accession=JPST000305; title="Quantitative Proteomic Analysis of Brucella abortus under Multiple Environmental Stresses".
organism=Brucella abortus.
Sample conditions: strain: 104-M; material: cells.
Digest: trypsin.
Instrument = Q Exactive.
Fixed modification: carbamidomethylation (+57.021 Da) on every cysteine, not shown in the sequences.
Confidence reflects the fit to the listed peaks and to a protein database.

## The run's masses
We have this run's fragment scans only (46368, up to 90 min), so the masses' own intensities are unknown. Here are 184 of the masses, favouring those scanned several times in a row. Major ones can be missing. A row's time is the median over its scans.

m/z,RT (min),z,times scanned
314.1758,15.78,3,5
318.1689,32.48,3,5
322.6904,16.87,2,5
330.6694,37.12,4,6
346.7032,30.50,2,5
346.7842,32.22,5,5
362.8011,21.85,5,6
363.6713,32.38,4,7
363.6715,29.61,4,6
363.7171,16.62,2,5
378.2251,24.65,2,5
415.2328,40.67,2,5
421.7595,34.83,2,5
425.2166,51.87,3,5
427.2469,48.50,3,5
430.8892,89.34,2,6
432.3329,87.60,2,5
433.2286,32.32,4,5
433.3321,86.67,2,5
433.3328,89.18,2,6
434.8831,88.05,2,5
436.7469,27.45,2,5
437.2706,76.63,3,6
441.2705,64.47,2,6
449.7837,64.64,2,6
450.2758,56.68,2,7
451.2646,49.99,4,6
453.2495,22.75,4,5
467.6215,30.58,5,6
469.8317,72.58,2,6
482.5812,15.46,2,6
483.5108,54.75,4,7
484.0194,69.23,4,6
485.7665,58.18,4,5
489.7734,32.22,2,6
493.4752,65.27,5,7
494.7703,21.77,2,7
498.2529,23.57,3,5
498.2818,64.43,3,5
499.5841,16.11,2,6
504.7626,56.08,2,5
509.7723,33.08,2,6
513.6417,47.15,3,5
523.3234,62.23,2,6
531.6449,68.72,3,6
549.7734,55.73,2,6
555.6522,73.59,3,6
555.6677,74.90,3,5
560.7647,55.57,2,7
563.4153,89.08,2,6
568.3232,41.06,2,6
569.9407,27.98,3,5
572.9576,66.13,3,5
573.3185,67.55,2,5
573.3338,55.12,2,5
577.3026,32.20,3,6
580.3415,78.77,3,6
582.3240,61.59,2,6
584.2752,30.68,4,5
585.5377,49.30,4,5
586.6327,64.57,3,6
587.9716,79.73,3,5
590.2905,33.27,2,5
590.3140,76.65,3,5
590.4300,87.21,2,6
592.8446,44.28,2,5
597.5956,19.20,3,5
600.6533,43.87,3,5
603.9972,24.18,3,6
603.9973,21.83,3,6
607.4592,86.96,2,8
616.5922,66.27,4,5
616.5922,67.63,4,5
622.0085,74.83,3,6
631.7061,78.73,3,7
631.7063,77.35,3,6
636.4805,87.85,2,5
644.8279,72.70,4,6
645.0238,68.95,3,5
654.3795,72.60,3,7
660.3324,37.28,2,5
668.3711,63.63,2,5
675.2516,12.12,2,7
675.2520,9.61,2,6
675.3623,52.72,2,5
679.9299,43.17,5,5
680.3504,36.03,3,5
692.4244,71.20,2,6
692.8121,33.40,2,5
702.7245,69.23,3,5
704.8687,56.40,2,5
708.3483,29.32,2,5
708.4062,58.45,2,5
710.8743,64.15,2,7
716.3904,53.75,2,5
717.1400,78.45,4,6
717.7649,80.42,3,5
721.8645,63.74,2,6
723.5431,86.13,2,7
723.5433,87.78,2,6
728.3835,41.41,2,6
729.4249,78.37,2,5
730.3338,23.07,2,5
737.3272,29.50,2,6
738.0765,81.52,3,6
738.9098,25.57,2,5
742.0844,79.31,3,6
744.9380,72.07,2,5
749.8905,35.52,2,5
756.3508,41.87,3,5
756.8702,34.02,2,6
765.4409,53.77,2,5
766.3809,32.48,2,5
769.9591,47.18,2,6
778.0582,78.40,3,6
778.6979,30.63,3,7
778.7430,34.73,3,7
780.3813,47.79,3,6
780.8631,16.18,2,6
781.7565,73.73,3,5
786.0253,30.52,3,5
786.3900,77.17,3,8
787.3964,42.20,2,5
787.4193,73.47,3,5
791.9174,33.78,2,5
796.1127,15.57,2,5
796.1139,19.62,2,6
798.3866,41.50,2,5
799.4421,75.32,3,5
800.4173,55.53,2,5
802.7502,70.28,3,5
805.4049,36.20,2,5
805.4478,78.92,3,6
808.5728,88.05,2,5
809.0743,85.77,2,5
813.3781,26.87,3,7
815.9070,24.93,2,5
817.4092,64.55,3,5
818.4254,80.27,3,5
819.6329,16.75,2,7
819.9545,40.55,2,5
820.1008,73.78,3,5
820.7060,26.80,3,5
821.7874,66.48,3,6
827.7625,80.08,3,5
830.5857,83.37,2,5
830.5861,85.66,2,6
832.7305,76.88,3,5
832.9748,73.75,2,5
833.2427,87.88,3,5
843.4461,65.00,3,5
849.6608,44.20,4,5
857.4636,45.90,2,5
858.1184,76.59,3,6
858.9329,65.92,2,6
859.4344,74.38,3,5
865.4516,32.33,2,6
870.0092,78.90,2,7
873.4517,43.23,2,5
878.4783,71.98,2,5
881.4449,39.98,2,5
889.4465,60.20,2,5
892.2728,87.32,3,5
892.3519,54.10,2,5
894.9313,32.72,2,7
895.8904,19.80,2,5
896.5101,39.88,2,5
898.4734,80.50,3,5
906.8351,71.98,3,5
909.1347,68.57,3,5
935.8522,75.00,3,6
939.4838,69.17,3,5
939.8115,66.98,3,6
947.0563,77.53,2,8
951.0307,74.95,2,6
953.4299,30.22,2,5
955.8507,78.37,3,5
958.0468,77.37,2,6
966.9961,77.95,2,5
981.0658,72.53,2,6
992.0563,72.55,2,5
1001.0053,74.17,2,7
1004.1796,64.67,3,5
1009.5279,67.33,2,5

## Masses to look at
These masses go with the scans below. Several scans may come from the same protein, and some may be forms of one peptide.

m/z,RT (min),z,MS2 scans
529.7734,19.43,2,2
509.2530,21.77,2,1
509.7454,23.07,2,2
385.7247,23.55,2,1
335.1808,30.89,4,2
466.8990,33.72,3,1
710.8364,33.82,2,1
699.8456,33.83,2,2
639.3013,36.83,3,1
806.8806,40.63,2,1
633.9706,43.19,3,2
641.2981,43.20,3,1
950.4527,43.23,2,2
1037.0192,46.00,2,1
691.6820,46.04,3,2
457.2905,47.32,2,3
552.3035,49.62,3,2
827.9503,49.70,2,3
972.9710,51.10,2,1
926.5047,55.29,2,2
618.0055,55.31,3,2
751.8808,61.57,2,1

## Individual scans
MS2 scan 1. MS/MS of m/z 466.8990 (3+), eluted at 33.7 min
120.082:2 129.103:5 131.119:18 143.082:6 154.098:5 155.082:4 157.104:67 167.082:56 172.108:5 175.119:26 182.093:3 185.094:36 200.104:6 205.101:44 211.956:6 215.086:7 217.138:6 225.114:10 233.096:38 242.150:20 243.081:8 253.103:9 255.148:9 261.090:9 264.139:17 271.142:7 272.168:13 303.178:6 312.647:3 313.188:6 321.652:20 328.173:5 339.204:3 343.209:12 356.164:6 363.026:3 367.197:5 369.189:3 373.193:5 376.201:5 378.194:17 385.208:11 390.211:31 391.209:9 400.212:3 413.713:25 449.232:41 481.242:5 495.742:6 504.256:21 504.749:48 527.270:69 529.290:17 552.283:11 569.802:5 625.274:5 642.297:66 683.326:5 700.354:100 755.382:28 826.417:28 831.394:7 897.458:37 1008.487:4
Call: EMLQAAIDHSQR
Chance of being right: 99%
Source protein: Argininosuccinate synthase (argG, Q57FU2)
Interpreted peaks: {"AA internal": 143.082, "QA-CO internal": 172.108, "y1+": 175.119, "QA internal": 200.104, "a2+": 233.096, "LQ internal": 242.150, "b2-H2O+": 243.081, "b2+": 261.090, "y4++": 264.139, "QAA internal": 271.142, "y2+": 303.178, "y5-H2O++": 312.647, "LQA internal": 313.188, "y5++": 321.652, "b3-H2O+": 356.164, "y6-H2O++": 369.189, "MLQ internal": 373.193, "y6++": 378.194, "y3+": 390.211, "y7++": 413.713, "y8++": 449.232, "y9-H2O++": 504.256, "y9-NH3++": 504.749, "y4+": 527.270, "y10++": 569.802, "y5-NH3+": 625.274, "y5+": 642.297, "y6+": 755.382, "y7+": 826.417, "y8+": 897.458, "y9-NH3+": 1008.487}

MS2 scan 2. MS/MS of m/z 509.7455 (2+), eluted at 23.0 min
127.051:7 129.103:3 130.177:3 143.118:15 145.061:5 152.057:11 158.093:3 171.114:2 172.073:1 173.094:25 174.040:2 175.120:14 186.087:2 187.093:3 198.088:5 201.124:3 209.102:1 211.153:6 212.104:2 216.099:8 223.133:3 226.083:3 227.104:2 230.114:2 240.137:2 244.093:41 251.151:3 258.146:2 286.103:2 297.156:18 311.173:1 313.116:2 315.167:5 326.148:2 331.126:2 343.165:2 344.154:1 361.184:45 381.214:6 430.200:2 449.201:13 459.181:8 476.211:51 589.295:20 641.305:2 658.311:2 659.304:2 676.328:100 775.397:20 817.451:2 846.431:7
Call: GDAVSIN(deam)GER
Chance of being right: 99%
Source protein: Argininosuccinate synthase (argG, Q57FU2)
Interpreted peaks: {"AV-CO internal": 143.118, "a2+": 145.061, "y1-NH3+": 158.093, "AV internal": 171.114, "y1+": 175.120, "SI internal": 201.124, "a3+": 216.099, "b3-H2O+": 226.083, "AVS-H2O internal": 240.137, "b3+": 244.093, "AVS internal": 258.146, "a4+": 315.167, "b4+": 343.165, "y3-NH3+": 344.154, "y3+": 361.184, "y4-NH3+": 459.181, "y4+": 476.211, "y5+": 589.295, "b7+": 658.311, "y6-NH3+": 659.304, "y6+": 676.328, "y7+": 775.397, "y8+": 846.431}

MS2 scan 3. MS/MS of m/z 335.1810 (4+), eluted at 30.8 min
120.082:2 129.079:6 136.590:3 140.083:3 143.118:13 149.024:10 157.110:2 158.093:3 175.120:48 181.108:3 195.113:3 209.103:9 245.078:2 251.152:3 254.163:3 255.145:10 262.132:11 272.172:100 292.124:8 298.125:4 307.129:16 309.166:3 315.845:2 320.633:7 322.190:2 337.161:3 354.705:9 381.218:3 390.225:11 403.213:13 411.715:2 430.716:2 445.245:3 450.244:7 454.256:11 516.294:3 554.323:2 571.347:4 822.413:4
Call: GAAHLKDELMPR
Chance of being right: 99%
Source protein: Argininosuccinate synthase (argG, Q57FU2)
Interpreted peaks: {"y2++": 136.590, "y1-H2O+": 157.110, "y1-NH3+": 158.093, "y1+": 175.120, "AH-CO internal": 181.108, "AH internal": 209.103, "DE internal": 245.078, "HL internal": 251.152, "y2-H2O+": 254.163, "y2-NH3+": 255.145, "y2+": 272.172, "a4+": 309.166, "AHL internal": 322.190, "b4+": 337.161, "y3+": 403.213, "b8++": 411.715, "b5+": 450.244, "y4+": 516.294, "b8+": 822.413}

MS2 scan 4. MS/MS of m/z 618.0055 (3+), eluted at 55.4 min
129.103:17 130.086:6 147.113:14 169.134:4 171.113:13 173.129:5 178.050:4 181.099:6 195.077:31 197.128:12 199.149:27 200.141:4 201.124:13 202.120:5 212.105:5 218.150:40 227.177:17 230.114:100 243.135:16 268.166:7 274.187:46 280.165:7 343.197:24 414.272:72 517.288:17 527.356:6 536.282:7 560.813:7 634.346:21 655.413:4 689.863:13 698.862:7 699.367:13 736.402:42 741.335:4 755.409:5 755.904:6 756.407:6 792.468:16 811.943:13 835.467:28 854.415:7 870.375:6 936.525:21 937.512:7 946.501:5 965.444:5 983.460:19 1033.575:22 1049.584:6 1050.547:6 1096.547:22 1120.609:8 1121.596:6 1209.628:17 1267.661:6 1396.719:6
Call: TQLLEFAEQHQIPVAK
Chance of being right: 99%
Source protein: Argininosuccinate synthase (argG, Q57FU2)
Interpreted peaks: {"y1-H2O+": 129.103, "y1-NH3+": 130.086, "y1+": 147.113, "PV-CO internal": 169.134, "VA internal": 171.113, "PV internal": 197.128, "y2-H2O+": 200.141, "y2-NH3+": 201.124, "a2+": 202.120, "b2-H2O+": 212.105, "y2+": 218.150, "LL internal": 227.177, "b2+": 230.114, "LE internal": 243.135, "PVA internal": 268.166, "b3+": 343.197, "y4+": 414.272, "y5+": 527.356, "y10++": 560.813, "y11++": 634.346, "y6+": 655.413, "y12-H2O++": 689.863, "y12++": 698.862, "y13++": 755.409, "y13++ isotope": 755.904, "y13++ 2nd isotope": 756.407, "y7+": 792.468, "y14++": 811.943, "y9+": 1049.584, "y10+": 1120.609, "y11+": 1267.661, "y12+": 1396.719}

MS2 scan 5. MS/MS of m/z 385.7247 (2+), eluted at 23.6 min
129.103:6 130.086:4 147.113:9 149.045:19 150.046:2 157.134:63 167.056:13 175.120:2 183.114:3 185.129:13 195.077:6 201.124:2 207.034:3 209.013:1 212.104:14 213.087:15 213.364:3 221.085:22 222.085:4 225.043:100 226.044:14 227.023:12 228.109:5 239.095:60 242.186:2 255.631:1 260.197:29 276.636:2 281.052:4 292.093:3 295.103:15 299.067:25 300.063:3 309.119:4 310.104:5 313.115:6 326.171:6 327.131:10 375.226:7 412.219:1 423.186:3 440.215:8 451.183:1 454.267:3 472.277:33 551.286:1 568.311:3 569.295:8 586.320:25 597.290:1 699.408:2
Call: ALNPDIK
Chance of being right: 99%
Source protein: Argininosuccinate synthase (argG, Q57FU2)
Interpreted peaks: {"y1-H2O+": 129.103, "y1-NH3+": 130.086, "y1+": 147.113, "a2+": 157.134, "b2+": 185.129, "y2-H2O+": 242.186, "y2+": 260.197, "PDI internal": 326.171, "NPD internal": 327.131, "y3+": 375.226, "LNPD internal": 440.215, "y4-H2O+": 454.267, "y4+": 472.277, "y5-H2O+": 568.311, "y5-NH3+": 569.295, "y5+": 586.320, "y6+": 699.408}

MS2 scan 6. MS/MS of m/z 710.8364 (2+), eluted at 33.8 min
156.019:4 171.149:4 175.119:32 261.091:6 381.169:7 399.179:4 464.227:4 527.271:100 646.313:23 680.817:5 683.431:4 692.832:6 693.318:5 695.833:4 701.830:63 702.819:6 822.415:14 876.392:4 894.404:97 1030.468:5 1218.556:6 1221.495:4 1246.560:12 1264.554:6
Call: no confident match

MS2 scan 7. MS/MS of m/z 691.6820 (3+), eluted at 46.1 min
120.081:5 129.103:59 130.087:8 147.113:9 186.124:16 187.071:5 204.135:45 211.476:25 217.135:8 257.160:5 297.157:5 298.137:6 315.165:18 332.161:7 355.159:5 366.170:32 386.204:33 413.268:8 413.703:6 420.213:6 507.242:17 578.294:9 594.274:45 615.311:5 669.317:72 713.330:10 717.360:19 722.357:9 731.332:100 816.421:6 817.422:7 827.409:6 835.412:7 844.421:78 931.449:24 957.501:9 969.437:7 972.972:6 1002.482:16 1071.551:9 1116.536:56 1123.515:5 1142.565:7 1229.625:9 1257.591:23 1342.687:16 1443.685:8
Call: KGEAPFSVDANLLHSSSEGK
Chance of being right: 99%
Source protein: Argininosuccinate synthase (argG, Q57FU2)
Interpreted peaks: {"F immonium": 120.081, "y1-H2O+": 129.103, "y1-NH3+": 130.087, "y1+": 147.113, "b2+": 186.124, "GE internal": 187.071, "y2+": 204.135, "b3-H2O+": 297.157, "b3-NH3+": 298.137, "b3+": 315.165, "PFS internal": 332.161, "GEAP internal": 355.159, "y7++": 366.170, "b4+": 386.204, "y8-H2O++": 413.703, "y4+": 420.213, "y5+": 507.242, "y6+": 594.274, "b12++": 615.311, "y7-H2O+": 713.330, "b7+": 717.360, "y14++": 722.357, "y7+": 731.332, "b8+": 816.421, "b16++": 827.409, "y16-H2O++": 835.412, "y8+": 844.421, "b9+": 931.449, "y9+": 957.501, "y19++": 972.972, "b10+": 1002.482, "y10+": 1071.551, "b11+": 1116.536, "y11+": 1142.565, "b12+": 1229.625, "y12+": 1257.591, "b13+": 1342.687, "y14+": 1443.685}

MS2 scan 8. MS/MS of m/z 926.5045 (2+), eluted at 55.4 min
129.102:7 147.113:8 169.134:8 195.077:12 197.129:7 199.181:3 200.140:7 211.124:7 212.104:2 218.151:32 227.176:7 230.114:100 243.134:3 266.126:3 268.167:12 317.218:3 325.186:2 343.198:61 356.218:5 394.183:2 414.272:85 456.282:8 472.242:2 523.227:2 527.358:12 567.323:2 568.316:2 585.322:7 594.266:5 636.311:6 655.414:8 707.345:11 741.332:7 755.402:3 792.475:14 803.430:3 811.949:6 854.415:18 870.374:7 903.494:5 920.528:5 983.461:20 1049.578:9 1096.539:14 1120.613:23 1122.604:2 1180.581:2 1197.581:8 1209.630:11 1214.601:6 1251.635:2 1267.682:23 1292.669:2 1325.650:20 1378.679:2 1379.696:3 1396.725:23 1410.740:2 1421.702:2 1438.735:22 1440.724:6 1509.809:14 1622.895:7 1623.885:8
The same neutral mass as scan 4, in a different charge state and at about the same time. The peaks in common include scan 4's y6+, y7+, y9+, y10+, y11+, y12+, y13++ and y14++.
Call: TQLLEFAEQHQIPVAK
Chance of being right: 99%
Source protein: Argininosuccinate synthase (argG, Q57FU2)
Interpreted peaks: {"y1-H2O+": 129.102, "y1+": 147.113, "PV-CO internal": 169.134, "PV internal": 197.129, "LL-CO internal": 199.181, "y2-H2O+": 200.140, "b2-H2O+": 212.104, "y2+": 218.151, "LL internal": 227.176, "b2+": 230.114, "LE internal": 243.134, "QH internal": 266.126, "PVA internal": 268.167, "y3+": 317.218, "b3-H2O+": 325.186, "b3+": 343.198, "LLE internal": 356.218, "QHQ internal": 394.183, "y4+": 414.272, "b4+": 456.282, "EQHQ internal": 523.227, "y5+": 527.358, "b5+": 585.322, "y6+": 655.414, "y13++": 755.402, "y7+": 792.475, "b7+": 803.430, "y14++": 811.949, "y8+": 920.528, "y9+": 1049.578, "y10+": 1120.613, "y11+": 1267.682, "b11+": 1325.650, "y12-NH3+": 1379.696, "y12+": 1396.725, "a12+": 1410.740, "b12-NH3+": 1421.702, "b12+": 1438.735, "y13+": 1509.809, "y14+": 1622.895, "y14+ isotope": 1623.885}

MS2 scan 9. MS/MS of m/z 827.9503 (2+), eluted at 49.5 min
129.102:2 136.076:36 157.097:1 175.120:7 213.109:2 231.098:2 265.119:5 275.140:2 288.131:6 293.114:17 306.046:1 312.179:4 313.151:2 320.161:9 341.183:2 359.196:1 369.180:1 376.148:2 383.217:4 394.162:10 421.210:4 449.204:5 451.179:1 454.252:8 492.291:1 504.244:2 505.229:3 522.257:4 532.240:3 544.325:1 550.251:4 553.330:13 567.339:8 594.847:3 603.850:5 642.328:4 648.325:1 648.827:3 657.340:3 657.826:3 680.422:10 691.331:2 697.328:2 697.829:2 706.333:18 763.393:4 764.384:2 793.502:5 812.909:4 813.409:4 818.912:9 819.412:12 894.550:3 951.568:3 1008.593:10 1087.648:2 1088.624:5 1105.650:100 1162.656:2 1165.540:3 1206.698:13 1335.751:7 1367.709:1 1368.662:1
Call: GVYETPGGTILLAAHR
Chance of being right: 99%
Source protein: Argininosuccinate synthase (argG, Q57FU2)
Interpreted peaks: {"a2+": 129.102, "Y immonium": 136.076, "b2+": 157.097, "y1+": 175.120, "ET internal": 231.098, "YE-CO internal": 265.119, "YE internal": 293.114, "y2+": 312.179, "TPGG internal": 313.151, "b3+": 320.161, "YET-H2O internal": 376.148, "y3+": 383.217, "YET internal": 394.162, "a4+": 421.210, "b4+": 449.204, "y4+": 454.252, "a5+": 522.257, "b5-H2O+": 532.240, "y11-H2O++": 544.325, "b5+": 550.251, "y11++": 553.330, "y5+": 567.339, "y12-H2O++": 594.847, "y12++": 603.850, "y6+": 680.422, "y7+": 793.502, "y8+": 894.550, "y9+": 951.568, "y10+": 1008.593, "y11-H2O+": 1087.648, "y11-NH3+": 1088.624, "y11+": 1105.650, "y12+": 1206.698, "y13+": 1335.751}

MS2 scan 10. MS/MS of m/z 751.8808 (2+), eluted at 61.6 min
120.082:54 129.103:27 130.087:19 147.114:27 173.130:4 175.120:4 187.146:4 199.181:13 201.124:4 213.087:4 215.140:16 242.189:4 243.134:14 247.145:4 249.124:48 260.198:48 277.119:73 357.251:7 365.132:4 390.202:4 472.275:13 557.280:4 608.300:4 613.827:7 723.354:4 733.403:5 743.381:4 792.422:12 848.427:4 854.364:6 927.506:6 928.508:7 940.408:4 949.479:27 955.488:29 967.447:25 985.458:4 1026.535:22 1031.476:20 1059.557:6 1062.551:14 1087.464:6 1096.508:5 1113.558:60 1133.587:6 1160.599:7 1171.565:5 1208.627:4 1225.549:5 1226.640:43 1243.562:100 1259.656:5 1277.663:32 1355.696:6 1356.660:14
Call: unassigned

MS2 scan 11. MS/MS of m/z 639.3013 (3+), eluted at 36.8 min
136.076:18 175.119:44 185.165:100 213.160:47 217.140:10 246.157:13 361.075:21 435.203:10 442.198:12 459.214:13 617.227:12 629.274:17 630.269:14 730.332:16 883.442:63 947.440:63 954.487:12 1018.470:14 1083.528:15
Call: VLEDPSQEAPEYVHM(ox)R
Chance of being right: 90%
Source protein: Argininosuccinate synthase (argG, Q57FU2)
Interpreted peaks: {"Y immonium": 136.076, "y1+": 175.119, "a2+": 185.165, "b2+": 213.160, "y3+": 459.214, "y12++": 730.332, "y7-CH4SO+": 883.442, "y7+": 947.440, "y8+": 1018.470, "y9-CH4SO+": 1083.528}

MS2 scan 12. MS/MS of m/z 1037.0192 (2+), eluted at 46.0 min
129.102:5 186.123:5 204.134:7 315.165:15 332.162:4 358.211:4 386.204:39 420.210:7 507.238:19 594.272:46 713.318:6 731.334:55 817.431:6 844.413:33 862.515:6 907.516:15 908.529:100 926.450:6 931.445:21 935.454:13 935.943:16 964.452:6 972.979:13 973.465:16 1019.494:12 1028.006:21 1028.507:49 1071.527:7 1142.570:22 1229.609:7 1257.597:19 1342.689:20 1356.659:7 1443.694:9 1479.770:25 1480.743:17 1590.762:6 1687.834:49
Same neutral mass as scan 7, at another charge and at about the same time. The peaks in common include that scan's y6+, y7+, y8+, y10+, y11+, y12+, y14+ and y19++.
Call: KGEAPFSVDANLLHSSSEGK
Chance of being right: 99%
Source protein: Argininosuccinate synthase (argG, Q57FU2)
Interpreted peaks: {"y1-H2O+": 129.102, "b2+": 186.123, "y2+": 204.134, "b3+": 315.165, "PFS internal": 332.162, "b4+": 386.204, "y4+": 420.210, "y5+": 507.238, "y6+": 594.272, "y7-H2O+": 713.318, "y7+": 731.334, "y8+": 844.413, "b18-H2O++": 926.450, "b9+": 931.445, "b18++": 935.454, "y18-NH3++": 935.943, "y19-NH3++": 964.452, "y19++": 972.979, "precursor-H2O++": 1028.006, "precursor-NH3++": 1028.507, "y10+": 1071.527, "y11+": 1142.570, "b12+": 1229.609, "y12+": 1257.597, "b13+": 1342.689, "y13+": 1356.659, "y14+": 1443.694, "b14+": 1479.770, "y15+": 1590.762, "y16+": 1687.834}

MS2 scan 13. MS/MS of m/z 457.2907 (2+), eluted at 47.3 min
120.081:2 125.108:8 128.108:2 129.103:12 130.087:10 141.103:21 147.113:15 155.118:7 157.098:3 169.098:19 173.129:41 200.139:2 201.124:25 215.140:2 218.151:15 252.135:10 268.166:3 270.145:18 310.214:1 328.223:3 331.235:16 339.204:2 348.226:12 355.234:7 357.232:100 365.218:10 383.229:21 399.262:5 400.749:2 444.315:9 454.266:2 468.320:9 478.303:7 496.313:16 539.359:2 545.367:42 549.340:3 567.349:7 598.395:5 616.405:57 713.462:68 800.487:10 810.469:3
Call: LSPATLLAK
Chance of being right: 99%
Source protein: Argininosuccinate synthase (argG, Q57FU2)
Interpreted peaks: {"y1-H2O+": 129.103, "y1-NH3+": 130.087, "PA-CO internal": 141.103, "y1+": 147.113, "PA internal": 169.098, "a2+": 173.129, "y2-H2O+": 200.139, "b2+": 201.124, "TL internal": 215.140, "y2+": 218.151, "PAT-H2O internal": 252.135, "PAT internal": 270.145, "TLL-H2O internal": 310.214, "TLL internal": 328.223, "y3+": 331.235, "y7-H2O++": 348.226, "y7++": 357.232, "PATL internal": 383.229, "ATLL internal": 399.262, "y8++": 400.749, "y4+": 444.315, "PATLL internal": 496.313, "y5+": 545.367, "PATLLA internal": 567.349, "y6-H2O+": 598.395, "y6+": 616.405, "y7+": 713.462, "y8+": 800.487}

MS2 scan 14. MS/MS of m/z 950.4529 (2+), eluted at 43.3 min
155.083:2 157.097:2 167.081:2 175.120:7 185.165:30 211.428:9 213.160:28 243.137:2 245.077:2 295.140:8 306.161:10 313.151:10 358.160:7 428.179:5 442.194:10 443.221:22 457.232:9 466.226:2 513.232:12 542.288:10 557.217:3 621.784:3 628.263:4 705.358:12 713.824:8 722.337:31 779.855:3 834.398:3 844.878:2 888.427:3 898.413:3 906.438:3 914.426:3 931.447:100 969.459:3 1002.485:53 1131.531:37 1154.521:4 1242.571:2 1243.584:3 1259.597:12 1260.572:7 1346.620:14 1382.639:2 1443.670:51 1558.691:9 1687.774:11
Against scan 11, the neutral mass is about 15.99 Da lighter. The peaks in common include scan 11's b2+ and y1+. Shifted by that mass, divided by the ion's charge: scan 11's y3+ to 443.221, y7+ to 931.447, y8+ to 1002.485, y12++ to 722.337.
Call: VLEDPSQEAPEYVHMR
Chance of being right: 99%
Source protein: Argininosuccinate synthase (argG, Q57FU2)
Interpreted peaks: {"y1+": 175.120, "a2+": 185.165, "b2+": 213.160, "LE internal": 243.137, "ED internal": 245.077, "PSQ-H2O internal": 295.140, "y2+": 306.161, "PSQ internal": 313.151, "LED internal": 358.160, "DPSQ internal": 428.179, "PSQE internal": 442.194, "y3+": 443.221, "b4+": 457.232, "PSQEA internal": 513.232, "y4+": 542.288, "y10-NH3++": 621.784, "y5+": 705.358, "y12-NH3++": 713.824, "y12++": 722.337, "y13++": 779.855, "y6+": 834.398, "b8+": 898.413, "y7-NH3+": 914.426, "y7+": 931.447, "b9+": 969.459, "y8+": 1002.485, "y9+": 1131.531, "y10-NH3+": 1242.571, "y10-NH3+ isotope": 1243.584, "y10+": 1259.597, "y11+": 1346.620, "y12+": 1443.670, "y13+": 1558.691}

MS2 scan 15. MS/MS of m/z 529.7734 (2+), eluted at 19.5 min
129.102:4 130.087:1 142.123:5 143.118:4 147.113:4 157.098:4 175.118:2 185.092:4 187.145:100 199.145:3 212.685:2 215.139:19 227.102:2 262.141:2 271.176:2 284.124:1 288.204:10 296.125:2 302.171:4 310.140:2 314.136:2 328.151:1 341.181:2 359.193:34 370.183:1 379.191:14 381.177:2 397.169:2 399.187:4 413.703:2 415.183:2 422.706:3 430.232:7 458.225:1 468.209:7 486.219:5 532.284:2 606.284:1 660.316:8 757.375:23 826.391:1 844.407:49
Call: TISPETAPDK
Chance of being right: 99%
Source protein: Argininosuccinate synthase (argG, Q57FU2)
Interpreted peaks: {"y1-H2O+": 129.102, "y1-NH3+": 130.087, "y1+": 147.113, "SP-CO internal": 157.098, "SP internal": 185.092, "a2+": 187.145, "b2+": 215.139, "PE internal": 227.102, "y2+": 262.141, "APD internal": 284.124, "SPE-H2O internal": 296.125, "b3+": 302.171, "PET-H2O internal": 310.140, "SPE internal": 314.136, "PET internal": 328.151, "y3-H2O+": 341.181, "y3+": 359.193, "y7-H2O++": 370.183, "y7++": 379.191, "PETA internal": 399.187, "y8-H2O++": 413.703, "SPET internal": 415.183, "y8++": 422.706, "y4+": 430.232, "y6+": 660.316, "y7+": 757.375, "y8-H2O+": 826.391, "y8+": 844.407}

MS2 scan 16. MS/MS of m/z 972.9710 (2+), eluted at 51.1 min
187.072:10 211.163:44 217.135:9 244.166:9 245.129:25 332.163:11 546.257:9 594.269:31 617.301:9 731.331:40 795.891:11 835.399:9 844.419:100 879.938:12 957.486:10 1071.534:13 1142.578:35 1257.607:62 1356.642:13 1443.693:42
Relative to scan 12, this peptide measures about 128.10 Da lighter. Shared peaks include that scan's y6+, y7+, y8+, y10+, y11+, y12+ and y14+. Moved by the same mass: that scan's b3+ to 187.072 (b2+ here).
Call: GEAPFSVDANLLHSSSEGK
Chance of being right: 99%
Source protein: Argininosuccinate synthase (argG, Q57FU2)
Interpreted peaks: {"b2+": 187.072, "PF-CO internal": 217.135, "PF internal": 245.129, "PFS internal": 332.163, "PFSVD internal": 546.257, "y6+": 594.269, "y7+": 731.331, "y15++": 795.891, "y16-H2O++": 835.399, "y8+": 844.419, "y17++": 879.938, "y9+": 957.486, "y10+": 1071.534, "y11+": 1142.578, "y12+": 1257.607, "y14+": 1443.693}

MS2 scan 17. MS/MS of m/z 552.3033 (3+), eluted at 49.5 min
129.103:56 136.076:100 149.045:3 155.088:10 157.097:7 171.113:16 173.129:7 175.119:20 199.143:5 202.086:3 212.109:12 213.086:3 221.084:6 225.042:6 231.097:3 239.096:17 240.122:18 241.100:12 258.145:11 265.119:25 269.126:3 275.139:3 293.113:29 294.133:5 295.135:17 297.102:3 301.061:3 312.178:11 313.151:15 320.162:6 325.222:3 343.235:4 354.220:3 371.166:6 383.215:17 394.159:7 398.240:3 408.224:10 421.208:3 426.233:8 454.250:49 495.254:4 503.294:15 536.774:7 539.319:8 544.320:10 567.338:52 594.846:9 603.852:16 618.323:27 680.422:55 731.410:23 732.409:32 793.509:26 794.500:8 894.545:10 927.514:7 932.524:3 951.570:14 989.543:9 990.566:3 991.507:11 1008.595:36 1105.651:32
The same neutral mass as scan 9, at another charge and at about the same time. The peaks in common include scan 9's y5+, y6+, y7+, y8+, y9+, y10+, y11+ and y12++.
Call: GVYETPGGTILLAAHR
Chance of being right: 99%
Source protein: Argininosuccinate synthase (argG, Q57FU2)
Interpreted peaks: {"a2+": 129.103, "Y immonium": 136.076, "b2+": 157.097, "y1+": 175.119, "ET-H2O internal": 213.086, "ET internal": 231.097, "YE-CO internal": 265.119, "YE internal": 293.113, "y2+": 312.178, "TPGG internal": 313.151, "b3+": 320.162, "y3+": 383.215, "YET internal": 394.159, "PGGTI internal": 426.233, "y4+": 454.250, "PGGTIL internal": 539.319, "y11-H2O++": 544.320, "y5+": 567.338, "y12-H2O++": 594.846, "y12++": 603.852, "y6+": 680.422, "y7+": 793.509, "y8+": 894.545, "y9+": 951.570, "y10+": 1008.595, "y11+": 1105.651}

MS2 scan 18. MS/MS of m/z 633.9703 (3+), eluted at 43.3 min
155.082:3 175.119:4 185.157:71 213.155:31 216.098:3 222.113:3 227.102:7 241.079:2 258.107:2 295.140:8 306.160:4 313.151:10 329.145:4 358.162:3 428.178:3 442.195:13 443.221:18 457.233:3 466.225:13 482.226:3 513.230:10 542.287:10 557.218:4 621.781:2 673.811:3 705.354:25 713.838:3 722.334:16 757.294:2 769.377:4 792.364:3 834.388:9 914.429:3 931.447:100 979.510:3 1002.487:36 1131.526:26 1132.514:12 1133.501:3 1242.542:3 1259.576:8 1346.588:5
Same neutral mass as scan 14, at another charge and at about the same time. Shared peaks include scan 14's y4+, y5+, y6+, y7+, y8+, y9+, y10+ and y12++.
Call: VLEDPSQEAPEYVHMR
Chance of being right: 99%
Source protein: Argininosuccinate synthase (argG, Q57FU2)
Interpreted peaks: {"y1+": 175.119, "SQ internal": 216.098, "y3++": 222.113, "PE internal": 227.102, "QE internal": 258.107, "PSQ-H2O internal": 295.140, "y2+": 306.160, "PSQ internal": 313.151, "QEA internal": 329.145, "LED internal": 358.162, "DPSQ internal": 428.178, "PSQE internal": 442.195, "y3+": 443.221, "b4+": 457.233, "y7++": 466.225, "PSQEA internal": 513.230, "y4+": 542.287, "y10-NH3++": 621.781, "y11++": 673.811, "y5+": 705.354, "y12-NH3++": 713.838, "y12++": 722.334, "b7+": 769.377, "y6+": 834.388, "y7-NH3+": 914.429, "y7+": 931.447, "y8+": 1002.487, "y9+": 1131.526, "y10-NH3+": 1242.542, "y10+": 1259.576}

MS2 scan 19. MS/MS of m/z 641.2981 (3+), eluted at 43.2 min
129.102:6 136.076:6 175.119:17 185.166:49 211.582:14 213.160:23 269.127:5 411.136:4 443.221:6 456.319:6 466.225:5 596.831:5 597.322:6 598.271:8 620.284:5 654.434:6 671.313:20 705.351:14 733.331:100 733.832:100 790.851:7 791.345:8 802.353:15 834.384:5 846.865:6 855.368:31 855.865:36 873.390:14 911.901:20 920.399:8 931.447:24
Compared with scan 14, this peptide measures about 21.98 Da heavier. Recurring here: that scan's b2+, y1+, y3+, y5+, y6+ and y7+. Shifted by that mass, divided by the ion's charge: scan 14's b8+ to 920.399, y12++ to 733.331, y13++ to 790.851.
Call: VLEDPSQEAPEYVHMR + a sodium ion in place of a proton (+21.982 Da) (site open)
Chance of being right: 90%
Source protein: Argininosuccinate synthase (argG, Q57FU2)
Interpreted peaks: {"Y immonium": 136.076, "y1+": 175.119, "a2+": 185.166, "b2+": 213.160, "y3+": 443.221, "y7++": 466.225, "y5+": 705.351, "y12++": 733.331, "y12++ isotope": 733.832, "y13++": 790.851, "y6+": 834.384, "y14++": 855.368, "y14++ isotope": 855.865, "y15++": 911.901, "b8+": 920.399, "y7+": 931.447}

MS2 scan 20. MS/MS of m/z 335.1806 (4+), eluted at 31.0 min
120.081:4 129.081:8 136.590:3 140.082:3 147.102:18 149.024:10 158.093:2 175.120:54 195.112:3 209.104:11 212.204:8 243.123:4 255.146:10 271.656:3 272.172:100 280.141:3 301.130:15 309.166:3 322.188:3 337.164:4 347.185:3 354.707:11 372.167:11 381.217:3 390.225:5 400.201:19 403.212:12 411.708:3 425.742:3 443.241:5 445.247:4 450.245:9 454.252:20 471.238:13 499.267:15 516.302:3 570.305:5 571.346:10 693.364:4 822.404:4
Same precursor as scan 3 and at about the same time. Shared peaks include that scan's b5+, b8+, b8++, y1+, y2+, y2++, y3+ and y4+.
Call: GAAHLKDELMPR
Chance of being right: 99%
Source protein: Argininosuccinate synthase (argG, Q57FU2)
Interpreted peaks: {"y2++": 136.590, "y1-NH3+": 158.093, "y1+": 175.120, "AH internal": 209.104, "y2-NH3+": 255.146, "y2+": 272.172, "AAH internal": 280.141, "a4+": 309.166, "AHL internal": 322.188, "b4+": 337.164, "b7++": 347.185, "y6-NH3++": 372.167, "y3+": 403.212, "b8++": 411.708, "b5+": 450.245, "y4-NH3+": 499.267, "y4+": 516.302, "b7+": 693.364, "b8+": 822.404}

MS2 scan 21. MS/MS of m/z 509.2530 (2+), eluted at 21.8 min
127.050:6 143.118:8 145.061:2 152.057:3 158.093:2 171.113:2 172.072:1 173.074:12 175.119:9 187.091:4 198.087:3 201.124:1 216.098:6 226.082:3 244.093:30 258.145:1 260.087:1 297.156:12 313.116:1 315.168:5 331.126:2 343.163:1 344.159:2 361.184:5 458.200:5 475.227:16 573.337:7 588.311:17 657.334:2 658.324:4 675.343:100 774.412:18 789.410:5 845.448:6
Compared with scan 2, this peptide measures about 0.99 Da lighter. The peaks in common include that scan's b3+, b4+, y1+ and y3+. Shifted by that mass: that scan's y4+ to 475.227, y5+ to 588.311, y6+ to 675.343, y7+ to 774.412, y8+ to 845.448.
Call: GDAVSINGER
Chance of being right: 99%
Source protein: Argininosuccinate synthase (argG, Q57FU2)
Interpreted peaks: {"AV-CO internal": 143.118, "a2+": 145.061, "y1-NH3+": 158.093, "AV internal": 171.113, "NG internal": 172.072, "y1+": 175.119, "SI internal": 201.124, "a3+": 216.098, "b3-H2O+": 226.082, "b3+": 244.093, "AVS internal": 258.145, "a4+": 315.168, "b4+": 343.163, "y3-NH3+": 344.159, "y3+": 361.184, "y4-NH3+": 458.200, "y4+": 475.227, "y5+": 588.311, "y6-H2O+": 657.334, "y6+": 675.343, "y7+": 774.412, "y8+": 845.448}

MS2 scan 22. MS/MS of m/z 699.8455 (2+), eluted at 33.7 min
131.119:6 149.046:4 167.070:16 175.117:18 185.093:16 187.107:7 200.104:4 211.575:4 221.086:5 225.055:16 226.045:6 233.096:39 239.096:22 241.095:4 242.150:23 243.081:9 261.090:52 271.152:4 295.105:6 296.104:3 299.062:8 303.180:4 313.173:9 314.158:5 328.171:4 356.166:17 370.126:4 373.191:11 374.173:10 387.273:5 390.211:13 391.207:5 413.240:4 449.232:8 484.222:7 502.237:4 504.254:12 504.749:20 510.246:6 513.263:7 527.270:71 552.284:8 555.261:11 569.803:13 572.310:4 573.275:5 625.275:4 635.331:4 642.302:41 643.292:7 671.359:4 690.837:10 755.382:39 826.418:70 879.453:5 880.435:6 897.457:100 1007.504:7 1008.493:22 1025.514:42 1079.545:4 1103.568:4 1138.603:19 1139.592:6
The same neutral mass as scan 1, at another charge and at about the same time. Recurring here: scan 1's y3+, y4+, y5+, y6+, y7+, y8+, y8++ and y10++.
Call: EMLQAAIDHSQR
Chance of being right: 99%
Source protein: Argininosuccinate synthase (argG, Q57FU2)
Interpreted peaks: {"y1+": 175.117, "QA internal": 200.104, "a2+": 233.096, "LQ internal": 242.150, "b2-H2O+": 243.081, "b2+": 261.090, "y2+": 303.180, "b3-H2O+": 356.166, "MLQ internal": 373.191, "b3+": 374.173, "y3+": 390.211, "y8++": 449.232, "b4-H2O+": 484.222, "b4+": 502.237, "y9-H2O++": 504.254, "y9-NH3++": 504.749, "y4-NH3+": 510.246, "y9++": 513.263, "y4+": 527.270, "b5-H2O+": 555.261, "y10++": 569.803, "b5+": 573.275, "y5-NH3+": 625.275, "y11++": 635.331, "y5+": 642.302, "precursor-H2O++": 690.837, "y6+": 755.382, "y7+": 826.418, "y8-H2O+": 879.453, "y8-NH3+": 880.435, "y8+": 897.457, "y9-H2O+": 1007.504, "y9-NH3+": 1008.493, "y9+": 1025.514, "y10+": 1138.603}

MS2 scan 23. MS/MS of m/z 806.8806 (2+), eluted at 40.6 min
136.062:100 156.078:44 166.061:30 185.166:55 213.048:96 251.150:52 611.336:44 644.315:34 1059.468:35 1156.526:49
Against scan 14, the neutral mass is about 287.14 Da lighter. Moved by the same mass: scan 14's y3+ to 156.078 (y1+ here), y7+ to 644.315 (y5+ here), y11+ to 1059.468 (y9+ here), y12+ to 1156.526 (y10+ here).
Call: VLEDPSQEAPEYVH
Chance of being right: 90%
Source protein: Argininosuccinate synthase (argG, Q57FU2)
Interpreted peaks: {"y1+": 156.078, "a2+": 185.166, "y5+": 644.315, "y9+": 1059.468, "y10+": 1156.526}

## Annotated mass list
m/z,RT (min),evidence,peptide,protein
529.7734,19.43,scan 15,TISPETAPDK,argG
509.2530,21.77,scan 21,GDAVSINGER,argG
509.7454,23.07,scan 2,GDAVSIN(deam)GER,argG
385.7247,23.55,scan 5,ALNPDIK,argG
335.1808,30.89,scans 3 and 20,GAAHLKDELMPR,argG
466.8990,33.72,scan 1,EMLQAAIDHSQR,argG
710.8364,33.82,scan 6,no label,-
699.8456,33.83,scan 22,EMLQAAIDHSQR,argG
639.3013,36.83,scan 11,VLEDPSQEAPEYVHM(ox)R,argG
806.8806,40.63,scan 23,VLEDPSQEAPEYVH,argG
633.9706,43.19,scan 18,VLEDPSQEAPEYVHMR,argG
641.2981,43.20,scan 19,VLEDPSQEAPEYVHMR with a sodium ion in place of a proton (+21.982 Da) (unlocalised),argG
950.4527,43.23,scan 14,VLEDPSQEAPEYVHMR,argG
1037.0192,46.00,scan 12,KGEAPFSVDANLLHSSSEGK,argG
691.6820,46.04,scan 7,KGEAPFSVDANLLHSSSEGK,argG
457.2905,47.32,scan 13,LSPATLLAK,argG
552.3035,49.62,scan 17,GVYETPGGTILLAAHR,argG
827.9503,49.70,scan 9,GVYETPGGTILLAAHR,argG
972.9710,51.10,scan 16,GEAPFSVDANLLHSSSEGK,argG
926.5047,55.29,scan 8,TQLLEFAEQHQIPVAK,argG
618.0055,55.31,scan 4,TQLLEFAEQHQIPVAK,argG
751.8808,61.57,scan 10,no label,-

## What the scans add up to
- Scans 1, 2, 3, 4, 5, 7, 8, 9, 11, 12, 13, 14, 15, 16, 17, 18, 19, 20, 21, 22 and 23: 12 peptides of Argininosuccinate synthase (argG, Q57FU2). These scans cover residues 138-144, 158-173, 176-221, 232-250, 277-292, 302-313 and 329-340 of its 406 residues.